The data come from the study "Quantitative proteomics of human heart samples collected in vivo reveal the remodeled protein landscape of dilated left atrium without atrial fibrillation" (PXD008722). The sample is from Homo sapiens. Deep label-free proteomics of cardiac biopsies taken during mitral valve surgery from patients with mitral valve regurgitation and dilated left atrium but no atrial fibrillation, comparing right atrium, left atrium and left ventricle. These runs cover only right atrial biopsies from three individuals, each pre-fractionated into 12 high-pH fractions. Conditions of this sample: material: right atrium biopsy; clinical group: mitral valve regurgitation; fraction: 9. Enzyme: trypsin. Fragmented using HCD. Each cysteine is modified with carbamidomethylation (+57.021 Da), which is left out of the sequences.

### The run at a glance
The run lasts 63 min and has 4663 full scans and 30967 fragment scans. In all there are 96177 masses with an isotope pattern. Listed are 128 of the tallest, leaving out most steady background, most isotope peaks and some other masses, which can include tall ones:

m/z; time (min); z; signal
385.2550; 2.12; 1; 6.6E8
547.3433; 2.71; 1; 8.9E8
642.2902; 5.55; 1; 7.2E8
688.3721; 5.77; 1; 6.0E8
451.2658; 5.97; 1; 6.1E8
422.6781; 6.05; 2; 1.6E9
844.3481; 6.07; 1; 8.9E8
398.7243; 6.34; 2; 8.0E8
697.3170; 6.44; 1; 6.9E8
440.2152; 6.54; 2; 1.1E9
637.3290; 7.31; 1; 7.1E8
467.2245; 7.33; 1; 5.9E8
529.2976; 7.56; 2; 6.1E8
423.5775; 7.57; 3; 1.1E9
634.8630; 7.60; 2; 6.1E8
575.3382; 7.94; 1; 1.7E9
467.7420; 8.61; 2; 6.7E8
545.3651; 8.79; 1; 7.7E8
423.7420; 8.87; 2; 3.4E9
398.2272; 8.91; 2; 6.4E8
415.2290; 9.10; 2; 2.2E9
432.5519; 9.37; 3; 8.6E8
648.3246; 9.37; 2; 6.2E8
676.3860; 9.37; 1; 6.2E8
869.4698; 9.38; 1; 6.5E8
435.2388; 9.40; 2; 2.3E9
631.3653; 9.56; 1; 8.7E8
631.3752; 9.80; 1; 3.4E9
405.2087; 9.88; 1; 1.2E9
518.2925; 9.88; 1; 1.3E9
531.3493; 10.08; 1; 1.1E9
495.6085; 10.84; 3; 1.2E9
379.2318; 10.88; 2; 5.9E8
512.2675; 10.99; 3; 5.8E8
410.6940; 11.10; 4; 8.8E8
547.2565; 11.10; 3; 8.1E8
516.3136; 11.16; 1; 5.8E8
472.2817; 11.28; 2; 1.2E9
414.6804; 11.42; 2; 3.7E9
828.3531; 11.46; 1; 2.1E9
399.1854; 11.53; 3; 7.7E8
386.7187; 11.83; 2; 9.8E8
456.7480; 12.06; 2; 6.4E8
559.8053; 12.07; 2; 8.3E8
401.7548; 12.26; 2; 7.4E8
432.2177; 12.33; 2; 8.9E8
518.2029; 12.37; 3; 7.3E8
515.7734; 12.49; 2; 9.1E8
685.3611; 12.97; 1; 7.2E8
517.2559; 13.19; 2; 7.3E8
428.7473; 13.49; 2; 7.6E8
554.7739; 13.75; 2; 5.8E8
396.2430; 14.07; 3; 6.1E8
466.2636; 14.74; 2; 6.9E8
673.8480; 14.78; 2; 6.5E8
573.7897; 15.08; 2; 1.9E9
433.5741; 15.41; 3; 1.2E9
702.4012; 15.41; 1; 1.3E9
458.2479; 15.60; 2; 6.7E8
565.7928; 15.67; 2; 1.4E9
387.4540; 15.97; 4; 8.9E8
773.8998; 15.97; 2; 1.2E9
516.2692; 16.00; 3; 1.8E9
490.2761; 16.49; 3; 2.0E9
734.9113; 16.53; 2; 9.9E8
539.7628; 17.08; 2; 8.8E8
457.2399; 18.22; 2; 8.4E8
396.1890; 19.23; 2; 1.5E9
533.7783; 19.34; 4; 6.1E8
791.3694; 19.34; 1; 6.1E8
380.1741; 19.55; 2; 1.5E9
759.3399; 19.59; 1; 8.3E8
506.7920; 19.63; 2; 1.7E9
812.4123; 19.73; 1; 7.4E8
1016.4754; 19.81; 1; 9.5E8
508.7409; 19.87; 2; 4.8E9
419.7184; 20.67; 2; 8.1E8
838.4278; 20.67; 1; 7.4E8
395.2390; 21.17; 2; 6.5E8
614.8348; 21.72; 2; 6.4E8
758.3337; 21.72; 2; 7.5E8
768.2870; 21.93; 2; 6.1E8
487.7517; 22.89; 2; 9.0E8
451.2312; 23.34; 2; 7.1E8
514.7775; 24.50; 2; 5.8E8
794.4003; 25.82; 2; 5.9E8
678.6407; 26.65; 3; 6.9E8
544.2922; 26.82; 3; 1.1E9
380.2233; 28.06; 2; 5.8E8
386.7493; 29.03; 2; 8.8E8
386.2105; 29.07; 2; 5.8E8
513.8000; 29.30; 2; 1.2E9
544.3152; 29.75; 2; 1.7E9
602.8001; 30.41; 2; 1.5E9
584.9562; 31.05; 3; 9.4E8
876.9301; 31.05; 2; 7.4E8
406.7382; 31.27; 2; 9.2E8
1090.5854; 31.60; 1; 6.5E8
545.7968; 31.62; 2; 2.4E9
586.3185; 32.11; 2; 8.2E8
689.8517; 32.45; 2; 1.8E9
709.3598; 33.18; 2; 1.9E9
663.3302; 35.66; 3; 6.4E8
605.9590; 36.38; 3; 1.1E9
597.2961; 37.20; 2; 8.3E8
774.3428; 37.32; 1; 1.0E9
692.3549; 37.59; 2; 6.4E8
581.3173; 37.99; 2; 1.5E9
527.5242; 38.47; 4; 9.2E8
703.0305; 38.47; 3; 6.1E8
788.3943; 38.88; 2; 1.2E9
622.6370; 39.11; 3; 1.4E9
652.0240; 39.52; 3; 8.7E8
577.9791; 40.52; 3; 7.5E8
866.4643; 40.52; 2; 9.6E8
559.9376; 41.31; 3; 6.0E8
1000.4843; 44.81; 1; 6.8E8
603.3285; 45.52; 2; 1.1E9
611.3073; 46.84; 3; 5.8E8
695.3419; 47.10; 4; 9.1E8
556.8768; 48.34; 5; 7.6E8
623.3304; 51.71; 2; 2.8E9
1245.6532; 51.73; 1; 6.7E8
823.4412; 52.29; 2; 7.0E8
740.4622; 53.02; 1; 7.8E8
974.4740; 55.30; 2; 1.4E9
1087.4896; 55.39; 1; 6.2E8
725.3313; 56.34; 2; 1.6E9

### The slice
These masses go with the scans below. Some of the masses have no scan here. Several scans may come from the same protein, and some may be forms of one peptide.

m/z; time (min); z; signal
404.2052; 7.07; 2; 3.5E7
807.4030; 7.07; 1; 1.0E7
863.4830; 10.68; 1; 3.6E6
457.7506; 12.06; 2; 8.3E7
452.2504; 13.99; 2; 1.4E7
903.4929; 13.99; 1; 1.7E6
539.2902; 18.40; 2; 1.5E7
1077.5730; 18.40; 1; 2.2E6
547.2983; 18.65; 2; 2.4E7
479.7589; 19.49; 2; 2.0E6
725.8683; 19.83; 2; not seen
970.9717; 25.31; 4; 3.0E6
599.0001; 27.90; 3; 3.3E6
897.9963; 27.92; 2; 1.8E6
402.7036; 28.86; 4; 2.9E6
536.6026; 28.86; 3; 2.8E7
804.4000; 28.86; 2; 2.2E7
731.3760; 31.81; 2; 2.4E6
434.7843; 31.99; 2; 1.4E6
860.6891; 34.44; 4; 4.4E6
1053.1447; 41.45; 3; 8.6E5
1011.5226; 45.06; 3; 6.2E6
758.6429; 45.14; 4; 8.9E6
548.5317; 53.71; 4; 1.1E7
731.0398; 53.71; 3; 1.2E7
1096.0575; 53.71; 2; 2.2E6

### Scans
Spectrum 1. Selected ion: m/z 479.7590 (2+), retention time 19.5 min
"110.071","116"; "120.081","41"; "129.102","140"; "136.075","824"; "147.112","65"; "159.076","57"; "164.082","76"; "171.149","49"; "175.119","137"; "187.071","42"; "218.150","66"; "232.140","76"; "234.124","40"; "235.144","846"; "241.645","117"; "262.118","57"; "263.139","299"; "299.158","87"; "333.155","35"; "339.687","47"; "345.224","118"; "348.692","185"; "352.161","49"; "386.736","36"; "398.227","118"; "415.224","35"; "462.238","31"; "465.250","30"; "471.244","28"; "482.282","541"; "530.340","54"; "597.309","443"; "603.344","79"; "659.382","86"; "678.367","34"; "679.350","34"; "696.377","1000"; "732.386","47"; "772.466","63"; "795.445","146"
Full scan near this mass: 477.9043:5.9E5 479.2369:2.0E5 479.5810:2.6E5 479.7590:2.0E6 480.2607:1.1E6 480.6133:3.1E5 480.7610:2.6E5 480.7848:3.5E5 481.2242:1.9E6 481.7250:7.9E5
Peak assignments: 110.071 (imm. H) | 136.075 (imm. Y) | 175.119 (y1) | 232.140 (y2) | 235.144 (a2) | 241.645 (y4(2+)) | 263.139 (b2) | 299.158 (y5(2+)) | 345.224 (y3) | 348.692 (y6(2+)) | 352.161 (int VN[+0.9840]H) | 398.227 (y7(2+)) | 471.244 (precursor-17(2+)) | 482.282 (y4) | 597.309 (y5) | 679.350 (y6-17) | 696.377 (y6) | 795.445 (y7)
Match: YVVN[+0.9840]HLGR
Reliability: firm
Alternative assignments: n/a

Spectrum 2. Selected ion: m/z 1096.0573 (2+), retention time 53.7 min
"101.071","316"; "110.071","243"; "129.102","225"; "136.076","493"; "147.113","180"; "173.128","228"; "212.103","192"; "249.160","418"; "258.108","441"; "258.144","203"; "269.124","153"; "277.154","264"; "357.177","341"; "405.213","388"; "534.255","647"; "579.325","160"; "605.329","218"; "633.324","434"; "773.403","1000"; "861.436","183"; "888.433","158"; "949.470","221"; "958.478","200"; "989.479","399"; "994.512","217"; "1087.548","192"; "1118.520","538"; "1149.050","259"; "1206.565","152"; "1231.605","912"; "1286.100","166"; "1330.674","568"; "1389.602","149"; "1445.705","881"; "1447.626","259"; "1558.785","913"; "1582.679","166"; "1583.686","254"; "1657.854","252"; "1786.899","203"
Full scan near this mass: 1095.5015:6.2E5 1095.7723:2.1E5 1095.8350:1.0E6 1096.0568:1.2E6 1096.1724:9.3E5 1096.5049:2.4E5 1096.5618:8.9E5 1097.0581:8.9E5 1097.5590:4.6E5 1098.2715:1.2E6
Peak assignments: 101.071 (imm. Q) | 110.071 (imm. H) | 129.102 (y1-18) | 136.076 (imm. Y) | 147.113 (y1) | 249.160 (a2) | 258.108 (int QE) | 258.144 (y2-18) | 277.154 (b2) | 357.177 (int QEV) | 405.213 (b3) | 534.255 (b4) | 579.325 (y4) | 605.329 (a5) | 633.324 (b5) | 773.403 (y6) | 861.436 (b7) | 888.433 (y7) | 949.470 (b16-18(2+)) | 958.478 (b16(2+)) | 989.479 (y8) | 1087.548 (precursor-17(2+)) | 1118.520 (y9) | 1231.605 (y10) | 1330.674 (y11) | 1445.705 (y12) | 1558.785 (y13) | 1657.854 (y14) | 1786.899 (y15)
Match: YLQEVIDVLETDGHFREK
Reliability: firm
Alternative assignments: n/a

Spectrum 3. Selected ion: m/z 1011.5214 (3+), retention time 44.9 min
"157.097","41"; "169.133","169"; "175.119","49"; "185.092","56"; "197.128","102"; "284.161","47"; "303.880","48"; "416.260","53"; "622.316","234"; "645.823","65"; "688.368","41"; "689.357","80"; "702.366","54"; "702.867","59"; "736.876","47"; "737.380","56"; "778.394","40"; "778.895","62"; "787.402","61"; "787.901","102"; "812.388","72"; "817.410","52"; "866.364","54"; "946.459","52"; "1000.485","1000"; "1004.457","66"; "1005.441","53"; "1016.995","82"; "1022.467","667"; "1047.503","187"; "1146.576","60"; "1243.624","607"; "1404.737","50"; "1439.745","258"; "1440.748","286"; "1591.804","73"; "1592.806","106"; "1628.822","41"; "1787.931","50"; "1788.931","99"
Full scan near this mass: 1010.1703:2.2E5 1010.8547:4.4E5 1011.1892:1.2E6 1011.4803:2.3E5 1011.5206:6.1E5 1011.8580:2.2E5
Peak assignments: 157.097 (a2) | 169.133 (int PV-28) | 175.119 (y1) | 185.092 (b2) | 197.128 (int PV) | 284.161 (b3) | 416.260 (y3) | 622.316 (y11(2+)) | 645.823 (b13(2+)) | 689.357 (y6) | 702.366 (b14(2+)) | 702.867 (b14(2+) iso1) | 736.876 (b15-18(2+)) | 737.380 (b15-18(2+) iso1) | 787.402 (b16-18(2+)) | 787.901 (b16-18(2+) iso1) | 812.388 (b7) | 817.410 (y7) | 946.459 (y8) | 1047.503 (y9) | 1146.576 (y10) | 1243.624 (y11) | 1439.745 (y13) | 1440.748 (y13 iso1) | 1591.804 (b16) | 1592.806 (b16 iso1) | 1787.931 (b18) | 1788.931 (b18 iso1)
Match: SPVQEDRPGPGLGLSTPVPVTEQGTDQIR picked at isotope +2
Reliability: firm
Alternative assignments: n/a

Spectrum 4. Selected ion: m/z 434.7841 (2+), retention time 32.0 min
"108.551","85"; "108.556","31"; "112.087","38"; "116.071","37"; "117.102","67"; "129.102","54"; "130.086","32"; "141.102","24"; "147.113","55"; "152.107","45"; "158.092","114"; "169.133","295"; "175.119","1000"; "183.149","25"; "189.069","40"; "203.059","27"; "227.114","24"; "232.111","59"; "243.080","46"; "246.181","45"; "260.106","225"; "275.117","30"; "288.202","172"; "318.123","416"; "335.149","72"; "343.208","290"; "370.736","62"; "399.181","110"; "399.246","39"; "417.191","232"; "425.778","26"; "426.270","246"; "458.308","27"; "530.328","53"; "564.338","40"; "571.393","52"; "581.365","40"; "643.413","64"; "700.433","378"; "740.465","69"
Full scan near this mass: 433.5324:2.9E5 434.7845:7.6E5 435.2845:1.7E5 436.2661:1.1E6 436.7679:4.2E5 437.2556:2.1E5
Peak assignments: 112.087 (imm. R-17) | 158.092 (y1-17) | 175.119 (y1) | 288.202 (y2) | 370.736 (y6(2+)) | 425.778 (precursor-18(2+)) | 426.270 (precursor-17(2+)) | 530.328 (y4) | 564.338 (b5-17) | 581.365 (b5) | 740.465 (y6)
Match: KLPIELR
Reliability: tentative
Alternative assignments: KPELILR [speculative]
More than one sequence is compatible with the scan.

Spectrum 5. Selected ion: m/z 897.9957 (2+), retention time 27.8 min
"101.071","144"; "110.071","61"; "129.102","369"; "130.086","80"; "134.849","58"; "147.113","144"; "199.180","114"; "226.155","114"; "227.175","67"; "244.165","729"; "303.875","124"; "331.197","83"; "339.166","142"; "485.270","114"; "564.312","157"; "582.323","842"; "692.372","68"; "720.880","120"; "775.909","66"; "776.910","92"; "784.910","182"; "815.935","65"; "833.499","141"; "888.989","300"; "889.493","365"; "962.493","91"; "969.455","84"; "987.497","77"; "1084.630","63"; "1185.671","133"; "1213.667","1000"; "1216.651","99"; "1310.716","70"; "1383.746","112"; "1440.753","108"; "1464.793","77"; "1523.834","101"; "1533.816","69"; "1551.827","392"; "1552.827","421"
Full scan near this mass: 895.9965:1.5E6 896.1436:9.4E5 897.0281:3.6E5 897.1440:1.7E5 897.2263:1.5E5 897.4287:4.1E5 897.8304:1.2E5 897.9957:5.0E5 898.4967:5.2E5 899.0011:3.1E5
Peak assignments: 101.071 (imm. Q) | 129.102 (y1-18) | 130.086 (y1-17) | 147.113 (y1) | 199.180 (a2) | 226.155 (y2-18) | 227.175 (b2) | 244.165 (y2) | 331.197 (y3) | 339.166 (int PPGS) | 485.270 (y5) | 564.312 (y6-18) | 582.323 (y6) | 692.372 (y14(2+)) | 720.880 (y15(2+)) | 775.909 (y16-18(2+)) | 784.910 (y16(2+)) | 815.935 (b17-18(2+)) | 833.499 (b8) | 888.989 (precursor-18(2+)) | 889.493 (precursor-18(2+) iso1) | 962.493 (y10) | 1084.630 (b11) | 1185.671 (a12) | 1213.667 (b12) | 1310.716 (b13) | 1383.746 (y14) | 1440.753 (y15) | 1464.793 (b15) | 1523.834 (a16) | 1533.816 (b16-18) | 1551.827 (b16) | 1552.827 (b16 iso1)
Match: LLQGPAPRPPGEPPGSPK
Reliability: firm
Alternative assignments: n/a

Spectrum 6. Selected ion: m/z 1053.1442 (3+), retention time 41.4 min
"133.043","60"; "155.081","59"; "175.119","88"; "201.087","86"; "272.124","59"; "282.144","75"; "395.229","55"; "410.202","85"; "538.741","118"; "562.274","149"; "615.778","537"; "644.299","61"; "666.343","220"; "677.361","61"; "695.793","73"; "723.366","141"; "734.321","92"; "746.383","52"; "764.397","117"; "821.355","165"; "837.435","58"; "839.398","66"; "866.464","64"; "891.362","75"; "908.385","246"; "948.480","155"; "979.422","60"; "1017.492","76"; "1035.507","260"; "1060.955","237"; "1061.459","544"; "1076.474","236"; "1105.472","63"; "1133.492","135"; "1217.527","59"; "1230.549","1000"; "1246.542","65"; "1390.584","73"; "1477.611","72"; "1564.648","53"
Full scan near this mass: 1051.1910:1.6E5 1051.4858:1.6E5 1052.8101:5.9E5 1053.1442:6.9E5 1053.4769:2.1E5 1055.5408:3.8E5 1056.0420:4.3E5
Peak assignments: 133.043 (imm. C(cam)) | 155.081 (int GP) | 175.119 (y1) | 201.087 (b2) | 272.124 (b3) | 282.144 (int PPS) | 395.229 (int PPSL) | 410.202 (int PPSQ) | 538.741 (y10(2+)) | 562.274 (y4) | 615.778 (y12(2+)) | 644.299 (int PPSQFS) | 666.343 (b7) | 695.793 (y13(2+)) | 723.366 (b8) | 734.321 (y6) | 821.355 (y7) | 891.362 (y8-17) | 908.385 (y8) | 948.480 (b11) | 979.422 (y9) | 1017.492 (b12-18) | 1035.507 (b12) | 1060.955 (y20(2+)) | 1061.459 (y20(2+) iso1) | 1076.474 (y10) | 1133.492 (y11) | 1230.549 (y12) | 1390.584 (y13) | 1477.611 (y14) | 1564.648 (y15)
Match: AEAPPSLGPGASPPSQFSSCPGPASSGDQMQR picked at isotope +2
Reliability: firm
Alternative assignments: n/a

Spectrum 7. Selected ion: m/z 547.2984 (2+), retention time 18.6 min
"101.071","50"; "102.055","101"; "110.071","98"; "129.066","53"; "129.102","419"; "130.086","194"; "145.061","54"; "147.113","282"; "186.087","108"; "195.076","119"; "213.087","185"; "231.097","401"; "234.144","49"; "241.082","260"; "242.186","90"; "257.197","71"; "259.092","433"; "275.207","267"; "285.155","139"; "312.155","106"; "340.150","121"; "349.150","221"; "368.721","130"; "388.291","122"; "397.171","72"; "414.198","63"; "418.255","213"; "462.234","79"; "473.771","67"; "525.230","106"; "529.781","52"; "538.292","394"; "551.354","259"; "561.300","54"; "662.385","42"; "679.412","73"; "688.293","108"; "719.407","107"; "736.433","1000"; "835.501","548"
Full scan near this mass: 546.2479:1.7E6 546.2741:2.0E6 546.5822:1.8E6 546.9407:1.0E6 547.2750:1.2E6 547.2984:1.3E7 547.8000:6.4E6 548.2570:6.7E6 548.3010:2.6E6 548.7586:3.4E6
Peak assignments: 101.071 (imm. Q) | 102.055 (a1) | 129.102 (y1-18) | 130.086 (y1-17) | 147.113 (y1) | 186.087 (int GQ) | 231.097 (a2) | 241.082 (b2-18) | 242.186 (int LK) | 257.197 (y2-18) | 259.092 (b2) | 275.207 (y2) | 285.155 (int VGQ) | 340.150 (b3-18) | 349.150 (int GQY) | 368.721 (y6(2+)) | 388.291 (y3) | 397.171 (b4-18) | 414.198 (int EVGQ) | 418.255 (y7(2+)) | 462.234 (int GQYL) | 473.771 (y8-18(2+)) | 525.230 (b5-18) | 538.292 (precursor-18(2+)) | 551.354 (y4) | 662.385 (y5-17) | 679.412 (y5) | 688.293 (b6-18) | 719.407 (y6-17) | 736.433 (y6) | 835.501 (y7)
Match: EEVGQYLKK
Reliability: firm
Alternative assignments: n/a

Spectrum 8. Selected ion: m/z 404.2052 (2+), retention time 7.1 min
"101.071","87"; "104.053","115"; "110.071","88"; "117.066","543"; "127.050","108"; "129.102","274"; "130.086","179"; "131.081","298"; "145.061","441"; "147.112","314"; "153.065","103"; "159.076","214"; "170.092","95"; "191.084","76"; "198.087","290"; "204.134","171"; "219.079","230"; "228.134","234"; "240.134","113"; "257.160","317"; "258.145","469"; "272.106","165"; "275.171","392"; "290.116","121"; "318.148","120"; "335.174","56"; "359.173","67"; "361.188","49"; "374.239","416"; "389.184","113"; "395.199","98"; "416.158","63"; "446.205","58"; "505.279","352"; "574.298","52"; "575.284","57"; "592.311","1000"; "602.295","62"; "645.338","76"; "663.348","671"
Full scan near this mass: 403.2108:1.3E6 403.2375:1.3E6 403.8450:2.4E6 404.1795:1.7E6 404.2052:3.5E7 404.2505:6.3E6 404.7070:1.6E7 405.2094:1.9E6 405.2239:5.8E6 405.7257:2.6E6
Peak assignments: 101.071 (imm. Q) | 104.053 (imm. M) | 117.066 (a2) | 127.050 (b2-18) | 129.102 (y1-18) | 130.086 (y1-17) | 131.081 (int SA-28) | 145.061 (b2) | 147.112 (y1) | 159.076 (int SA) | 191.084 (int SM-28) | 198.087 (b3-18) | 219.079 (int SM) | 228.134 (int VQ) | 257.160 (y2-18) | 258.145 (y2-17) | 272.106 (int ASM-18) | 275.171 (y2) | 290.116 (int ASM) | 318.148 (int SMV) | 359.173 (int MVQ) | 374.239 (y3) | 389.184 (int ASMV) | 395.199 (precursor-18(2+)) | 416.158 (b5-18) | 446.205 (int SMVQ) | 505.279 (y4) | 574.298 (y5-18) | 575.284 (y5-17) | 592.311 (y5) | 645.338 (y6-18) | 663.348 (y6)
Match: GSASMVQK
Reliability: firm
Alternative assignments: n/a

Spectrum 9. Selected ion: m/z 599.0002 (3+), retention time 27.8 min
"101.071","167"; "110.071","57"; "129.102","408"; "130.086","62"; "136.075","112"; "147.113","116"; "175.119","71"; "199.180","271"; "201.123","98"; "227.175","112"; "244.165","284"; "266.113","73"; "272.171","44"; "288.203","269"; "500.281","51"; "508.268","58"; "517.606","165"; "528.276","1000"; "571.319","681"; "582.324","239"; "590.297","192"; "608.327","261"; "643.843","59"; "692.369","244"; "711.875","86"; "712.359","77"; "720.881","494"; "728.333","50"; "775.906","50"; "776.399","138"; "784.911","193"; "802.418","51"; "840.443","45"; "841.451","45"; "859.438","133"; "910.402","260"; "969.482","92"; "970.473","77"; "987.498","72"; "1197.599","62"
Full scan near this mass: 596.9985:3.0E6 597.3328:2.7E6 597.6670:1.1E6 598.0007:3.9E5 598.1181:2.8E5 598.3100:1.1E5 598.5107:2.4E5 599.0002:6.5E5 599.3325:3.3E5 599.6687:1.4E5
Same neutral mass as scan 5, at another charge and at about the same time. The peaks in common include scan 5's b2, y1, y2, y6, y14(2+), y15(2+) and y16(2+).
Peak assignments: 101.071 (imm. Q) | 129.102 (y1-18) | 130.086 (y1-17) | 147.113 (y1) | 199.180 (a2) | 227.175 (b2) | 244.165 (y2) | 582.324 (y6) | 608.327 (y12(2+)) | 643.843 (y13(2+)) | 692.369 (y14(2+)) | 711.875 (y15-18(2+)) | 720.881 (y15(2+)) | 775.906 (y16-18(2+)) | 776.399 (y16-17(2+)) | 784.911 (y16(2+)) | 841.451 (y17(2+))
Match: LLQGPAPRPPGEPPGSPK
Reliability: firm
Alternative assignments: n/a

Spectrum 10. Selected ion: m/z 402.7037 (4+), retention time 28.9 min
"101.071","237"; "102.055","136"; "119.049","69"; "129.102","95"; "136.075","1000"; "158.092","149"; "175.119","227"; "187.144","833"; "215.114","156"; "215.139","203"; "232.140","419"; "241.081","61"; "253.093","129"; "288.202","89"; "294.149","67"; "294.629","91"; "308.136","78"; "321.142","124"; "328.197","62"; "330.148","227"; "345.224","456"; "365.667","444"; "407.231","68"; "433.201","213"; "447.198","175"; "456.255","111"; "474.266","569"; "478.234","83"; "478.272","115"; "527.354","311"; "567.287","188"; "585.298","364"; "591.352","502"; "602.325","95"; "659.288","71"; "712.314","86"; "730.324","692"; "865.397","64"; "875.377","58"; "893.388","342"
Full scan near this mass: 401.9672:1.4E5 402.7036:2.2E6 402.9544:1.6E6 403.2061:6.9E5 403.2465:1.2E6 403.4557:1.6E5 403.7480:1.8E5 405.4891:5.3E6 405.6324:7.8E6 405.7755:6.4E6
Peak assignments: 101.071 (imm. Q) | 102.055 (imm. E) | 136.075 (imm. Y) | 158.092 (y1-17) | 175.119 (y1) | 215.114 (y2-17) | 232.140 (y2) | 253.093 (b2) | 294.629 (b5(2+)) | 321.142 (b6-18(2+)) | 328.197 (y3-17) | 330.148 (b6(2+)) | 345.224 (y3) | 365.667 (b7(2+)) | 447.198 (b8(2+)) | 456.255 (y4-18) | 474.266 (y4) | 585.298 (y5-17) | 602.325 (y5) | 659.288 (b6) | 712.314 (b7-18) | 730.324 (b7) | 865.397 (a8) | 875.377 (b8-18) | 893.388 (b8)
Match: DHPHTAAYLQELGR
Reliability: firm
Alternative assignments: n/a

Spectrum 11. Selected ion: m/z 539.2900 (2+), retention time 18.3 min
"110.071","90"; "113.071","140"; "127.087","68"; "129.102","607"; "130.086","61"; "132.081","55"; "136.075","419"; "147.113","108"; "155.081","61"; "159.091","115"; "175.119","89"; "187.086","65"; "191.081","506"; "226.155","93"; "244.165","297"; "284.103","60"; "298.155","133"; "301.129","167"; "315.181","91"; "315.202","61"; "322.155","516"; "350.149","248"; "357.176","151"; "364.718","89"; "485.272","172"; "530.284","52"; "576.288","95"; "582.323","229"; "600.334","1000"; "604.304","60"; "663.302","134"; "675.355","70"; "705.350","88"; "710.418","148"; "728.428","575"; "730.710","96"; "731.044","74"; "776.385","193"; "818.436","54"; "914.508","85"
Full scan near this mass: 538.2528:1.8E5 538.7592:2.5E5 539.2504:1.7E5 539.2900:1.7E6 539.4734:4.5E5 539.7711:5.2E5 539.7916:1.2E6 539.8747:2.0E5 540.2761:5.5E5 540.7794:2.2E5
Peak assignments: 129.102 (y1-18) | 130.086 (y1-17) | 136.075 (imm. Y) | 147.113 (y1) | 159.091 (imm. W) | 226.155 (y2-18) | 244.165 (y2) | 315.181 (int WK) | 322.155 (a2) | 350.149 (b2) | 357.176 (int PTGT) | 364.718 (y7(2+)) | 485.272 (y5-18) | 530.284 (precursor-18(2+)) | 582.323 (y6-18) | 600.334 (y6) | 710.418 (y7-18) | 728.428 (y7) | 914.508 (y8)
Match: YWKPTGTPK
Reliability: firm
Alternative assignments: n/a

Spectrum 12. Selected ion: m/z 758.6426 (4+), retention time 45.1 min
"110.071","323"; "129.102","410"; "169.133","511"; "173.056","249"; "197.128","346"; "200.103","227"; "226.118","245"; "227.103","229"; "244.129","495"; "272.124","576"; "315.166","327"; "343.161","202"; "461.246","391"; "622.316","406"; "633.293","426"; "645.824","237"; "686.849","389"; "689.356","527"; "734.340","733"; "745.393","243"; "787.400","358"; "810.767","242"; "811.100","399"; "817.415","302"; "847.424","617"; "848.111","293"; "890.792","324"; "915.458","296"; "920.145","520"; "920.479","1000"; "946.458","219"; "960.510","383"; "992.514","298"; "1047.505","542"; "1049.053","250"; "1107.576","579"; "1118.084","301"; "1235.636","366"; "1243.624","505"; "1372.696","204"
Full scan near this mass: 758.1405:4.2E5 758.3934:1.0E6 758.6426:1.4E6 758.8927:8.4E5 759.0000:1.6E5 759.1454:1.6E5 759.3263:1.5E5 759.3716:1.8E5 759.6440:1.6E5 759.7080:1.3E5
Peak assignments: 622.316 (y11(2+)) | 645.824 (b13(2+)) | 689.356 (y6) | 787.400 (b16-18(2+)) | 817.415 (y7) | 946.458 (y8) | 1047.505 (y9) | 1107.576 (b22(2+)) | 1243.624 (y11)
Match: SPVQEDRPGPGLGLSTPVPVTEQGTDQIR picked at isotope +1
Reliability: tentative
Alternative assignments: n/a

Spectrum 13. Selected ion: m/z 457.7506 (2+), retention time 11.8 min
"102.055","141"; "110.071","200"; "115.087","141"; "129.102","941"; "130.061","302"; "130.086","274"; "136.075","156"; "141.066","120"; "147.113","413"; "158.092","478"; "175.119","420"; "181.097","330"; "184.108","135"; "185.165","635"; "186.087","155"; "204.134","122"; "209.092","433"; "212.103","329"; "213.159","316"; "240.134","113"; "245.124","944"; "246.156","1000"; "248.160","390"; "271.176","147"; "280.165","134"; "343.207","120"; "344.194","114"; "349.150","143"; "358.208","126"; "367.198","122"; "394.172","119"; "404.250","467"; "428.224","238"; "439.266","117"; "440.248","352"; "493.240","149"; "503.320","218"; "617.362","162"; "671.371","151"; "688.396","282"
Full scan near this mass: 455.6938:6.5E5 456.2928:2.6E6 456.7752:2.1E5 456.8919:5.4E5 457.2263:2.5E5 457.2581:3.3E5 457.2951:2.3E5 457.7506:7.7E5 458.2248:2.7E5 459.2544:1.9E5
Peak assignments: 102.055 (a1) | 129.102 (y1-18) | 130.086 (y1-17) | 147.113 (y1) | 209.092 (b2-18) | 248.160 (y2) | 394.172 (b4-18) | 404.250 (y4) | 493.240 (b5-18) | 503.320 (y5) | 617.362 (y6) | 671.371 (y7-17) | 688.396 (y7)
Match: EPANVGVTK
Reliability: firm
Alternative assignments: n/a

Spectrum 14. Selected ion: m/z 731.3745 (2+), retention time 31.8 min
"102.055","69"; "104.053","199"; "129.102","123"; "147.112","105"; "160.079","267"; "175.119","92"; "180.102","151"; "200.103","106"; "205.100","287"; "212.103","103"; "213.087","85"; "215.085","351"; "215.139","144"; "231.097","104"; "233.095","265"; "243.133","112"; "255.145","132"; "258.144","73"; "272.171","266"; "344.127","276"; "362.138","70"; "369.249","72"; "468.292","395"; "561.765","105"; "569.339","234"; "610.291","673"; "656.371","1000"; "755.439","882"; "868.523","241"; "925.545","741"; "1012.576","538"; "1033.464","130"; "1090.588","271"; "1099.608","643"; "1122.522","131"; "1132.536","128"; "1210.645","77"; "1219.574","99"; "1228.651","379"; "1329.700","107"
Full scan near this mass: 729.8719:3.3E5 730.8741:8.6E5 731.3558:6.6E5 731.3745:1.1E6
Peak assignments: 102.055 (imm. E) | 104.053 (imm. M) | 175.119 (y1) | 205.100 (a2) | 213.087 (int TE-18) | 215.085 (b2-18) | 231.097 (int TE) | 233.095 (b2) | 255.145 (y2-17) | 258.144 (int SGL) | 272.171 (y2) | 344.127 (b3-18) | 362.138 (b3) | 468.292 (y4) | 569.339 (y5) | 656.371 (y6) | 755.439 (y7) | 868.523 (y8) | 925.545 (y9) | 1012.576 (y10) | 1099.608 (y11) | 1210.645 (y12-18) | 1228.651 (y12) | 1329.700 (y13)
Match: MTESSGLVSTPVPR picked at isotope +1
Reliability: firm
Alternative assignments: n/a

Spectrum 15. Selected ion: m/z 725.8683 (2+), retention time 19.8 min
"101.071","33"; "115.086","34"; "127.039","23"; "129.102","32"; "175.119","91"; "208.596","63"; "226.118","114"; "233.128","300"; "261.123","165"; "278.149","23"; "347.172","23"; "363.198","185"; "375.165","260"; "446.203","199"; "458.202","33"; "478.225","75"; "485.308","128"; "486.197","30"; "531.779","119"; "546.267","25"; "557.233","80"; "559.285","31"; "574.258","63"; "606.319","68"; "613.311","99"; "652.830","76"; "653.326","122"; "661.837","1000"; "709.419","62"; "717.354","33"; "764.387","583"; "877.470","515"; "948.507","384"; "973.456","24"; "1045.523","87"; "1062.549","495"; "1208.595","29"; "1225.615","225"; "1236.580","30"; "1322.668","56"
Peak assignments: 101.071 (a2) | 175.119 (y1) | 226.118 (b3) | 233.128 (int PY-28) | 261.123 (int PY) | 363.198 (y3) | 375.165 (int PYN) | 446.203 (int APYN) | 478.225 (y4) | 486.197 (b5-17) | 531.779 (y10(2+)) | 546.267 (a6) | 557.233 (b6-17) | 559.285 (int PYNAL) | 574.258 (b6) | 606.319 (y5) | 613.311 (y11(2+)) | 652.830 (y12-18(2+)) | 653.326 (y12-17(2+)) | 661.837 (y12(2+)) | 717.354 (precursor-17(2+)) | 764.387 (y7) | 877.470 (y8) | 948.507 (y9) | 1045.523 (y10-17) | 1062.549 (y10) | 1208.595 (y11-17) | 1225.615 (y11) | 1322.668 (y12)
Match: GAPYNALTGKDSTR
Reliability: firm
Alternative assignments: n/a

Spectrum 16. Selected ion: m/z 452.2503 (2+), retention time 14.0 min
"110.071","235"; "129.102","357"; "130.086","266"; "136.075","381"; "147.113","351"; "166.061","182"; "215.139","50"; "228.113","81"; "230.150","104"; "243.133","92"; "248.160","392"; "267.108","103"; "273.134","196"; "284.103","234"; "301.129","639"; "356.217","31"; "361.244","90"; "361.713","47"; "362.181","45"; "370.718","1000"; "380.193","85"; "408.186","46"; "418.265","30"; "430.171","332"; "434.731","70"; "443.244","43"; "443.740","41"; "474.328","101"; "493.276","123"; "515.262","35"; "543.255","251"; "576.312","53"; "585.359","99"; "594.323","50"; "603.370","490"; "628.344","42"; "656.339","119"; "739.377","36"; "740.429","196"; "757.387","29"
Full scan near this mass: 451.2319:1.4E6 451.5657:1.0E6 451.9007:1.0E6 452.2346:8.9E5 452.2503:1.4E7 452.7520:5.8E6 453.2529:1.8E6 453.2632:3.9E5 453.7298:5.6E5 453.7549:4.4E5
Peak assignments: 110.071 (imm. H) | 129.102 (y1-18) | 130.086 (y1-17) | 136.075 (imm. Y) | 147.113 (y1) | 215.139 (int IT) | 230.150 (y2-18) | 243.133 (int EL) | 248.160 (y2) | 267.108 (int HE) | 273.134 (a2) | 301.129 (b2) | 356.217 (int ELI) | 361.244 (y3) | 361.713 (y6-18(2+)) | 362.181 (int HEL-18) | 370.718 (y6(2+)) | 380.193 (int HEL) | 430.171 (b3) | 443.244 (precursor-18(2+)) | 443.740 (precursor-17(2+)) | 474.328 (y4) | 493.276 (int HELI) | 515.262 (a4) | 543.255 (b4) | 585.359 (y5-18) | 603.370 (y5) | 628.344 (a5) | 656.339 (b5) | 739.377 (b6-18) | 740.429 (y6) | 757.387 (b6)
Match: YHELITK
Reliability: firm
Alternative assignments: n/a

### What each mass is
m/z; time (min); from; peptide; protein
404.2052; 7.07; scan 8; GSASMVQK; CZIB
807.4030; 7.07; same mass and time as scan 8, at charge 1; GSASMVQK; CZIB
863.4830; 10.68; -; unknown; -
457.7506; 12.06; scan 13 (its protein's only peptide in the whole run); EPANVGVTK; TPPP3 (rests on one peptide)
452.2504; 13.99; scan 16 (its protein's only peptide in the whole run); YHELITK; TBCEL (rests on one peptide)
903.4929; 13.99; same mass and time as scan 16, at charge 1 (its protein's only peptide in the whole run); YHELITK; TBCEL (rests on one peptide)
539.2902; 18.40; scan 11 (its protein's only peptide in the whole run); YWKPTGTPK; MGLL (rests on one peptide)
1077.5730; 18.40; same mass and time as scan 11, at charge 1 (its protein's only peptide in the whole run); YWKPTGTPK; MGLL (rests on one peptide)
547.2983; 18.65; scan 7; EEVGQYLKK; PTRHD1
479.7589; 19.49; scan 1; YVVN[+0.9840]HLGR; NDUFA9
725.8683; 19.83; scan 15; GAPYNALTGKDSTR; NENF
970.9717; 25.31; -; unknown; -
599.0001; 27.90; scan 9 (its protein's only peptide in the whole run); LLQGPAPRPPGEPPGSPK; PERM1 (rests on one peptide)
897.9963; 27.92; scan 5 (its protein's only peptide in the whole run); LLQGPAPRPPGEPPGSPK; PERM1 (rests on one peptide)
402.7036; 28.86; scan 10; DHPHTAAYLQELGR; PTRHD1
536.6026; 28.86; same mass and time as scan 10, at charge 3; DHPHTAAYLQELGR; PTRHD1
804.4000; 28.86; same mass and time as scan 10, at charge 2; DHPHTAAYLQELGR; PTRHD1
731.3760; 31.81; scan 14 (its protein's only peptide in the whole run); MTESSGLVSTPVPR picked at isotope +1; PERM1 (rests on one peptide)
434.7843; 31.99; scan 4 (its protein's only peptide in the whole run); KLPIELR (uncertain); PHOSPHO2, if the peptide is right (rests on one peptide)
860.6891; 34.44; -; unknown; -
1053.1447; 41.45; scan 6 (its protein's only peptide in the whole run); AEAPPSLGPGASPPSQFSSCPGPASSGDQMQR picked at isotope +2; PERM1 (rests on one peptide)
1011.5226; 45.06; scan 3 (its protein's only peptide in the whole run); SPVQEDRPGPGLGLSTPVPVTEQGTDQIR picked at isotope +2; PERM1 (rests on one peptide)
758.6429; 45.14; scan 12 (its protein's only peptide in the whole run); SPVQEDRPGPGLGLSTPVPVTEQGTDQIR picked at isotope +1 (uncertain); PERM1, if the peptide is right (rests on one peptide)
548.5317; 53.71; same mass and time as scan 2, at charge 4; YLQEVIDVLETDGHFREK; NUCB1
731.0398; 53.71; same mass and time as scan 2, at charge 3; YLQEVIDVLETDGHFREK; NUCB1
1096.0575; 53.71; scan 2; YLQEVIDVLETDGHFREK; NUCB1

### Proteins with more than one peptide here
- Scans 3, 5, 6, 9 and 14: 4 peptides of PGC-1 and ERR-induced regulator in muscle protein 1 (PERM1, Q5SV97). These scans cover residues 109-158, 242-270 and 438-451 of its 790 residues. Scan 12 may belong here too.
- Scans 7 and 10: 2 peptides of Putative peptidyl-tRNA hydrolase PTRHD1 (PTRHD1, Q6GMV3). These scans cover residues 64-77 and 127-135 of its 140 residues.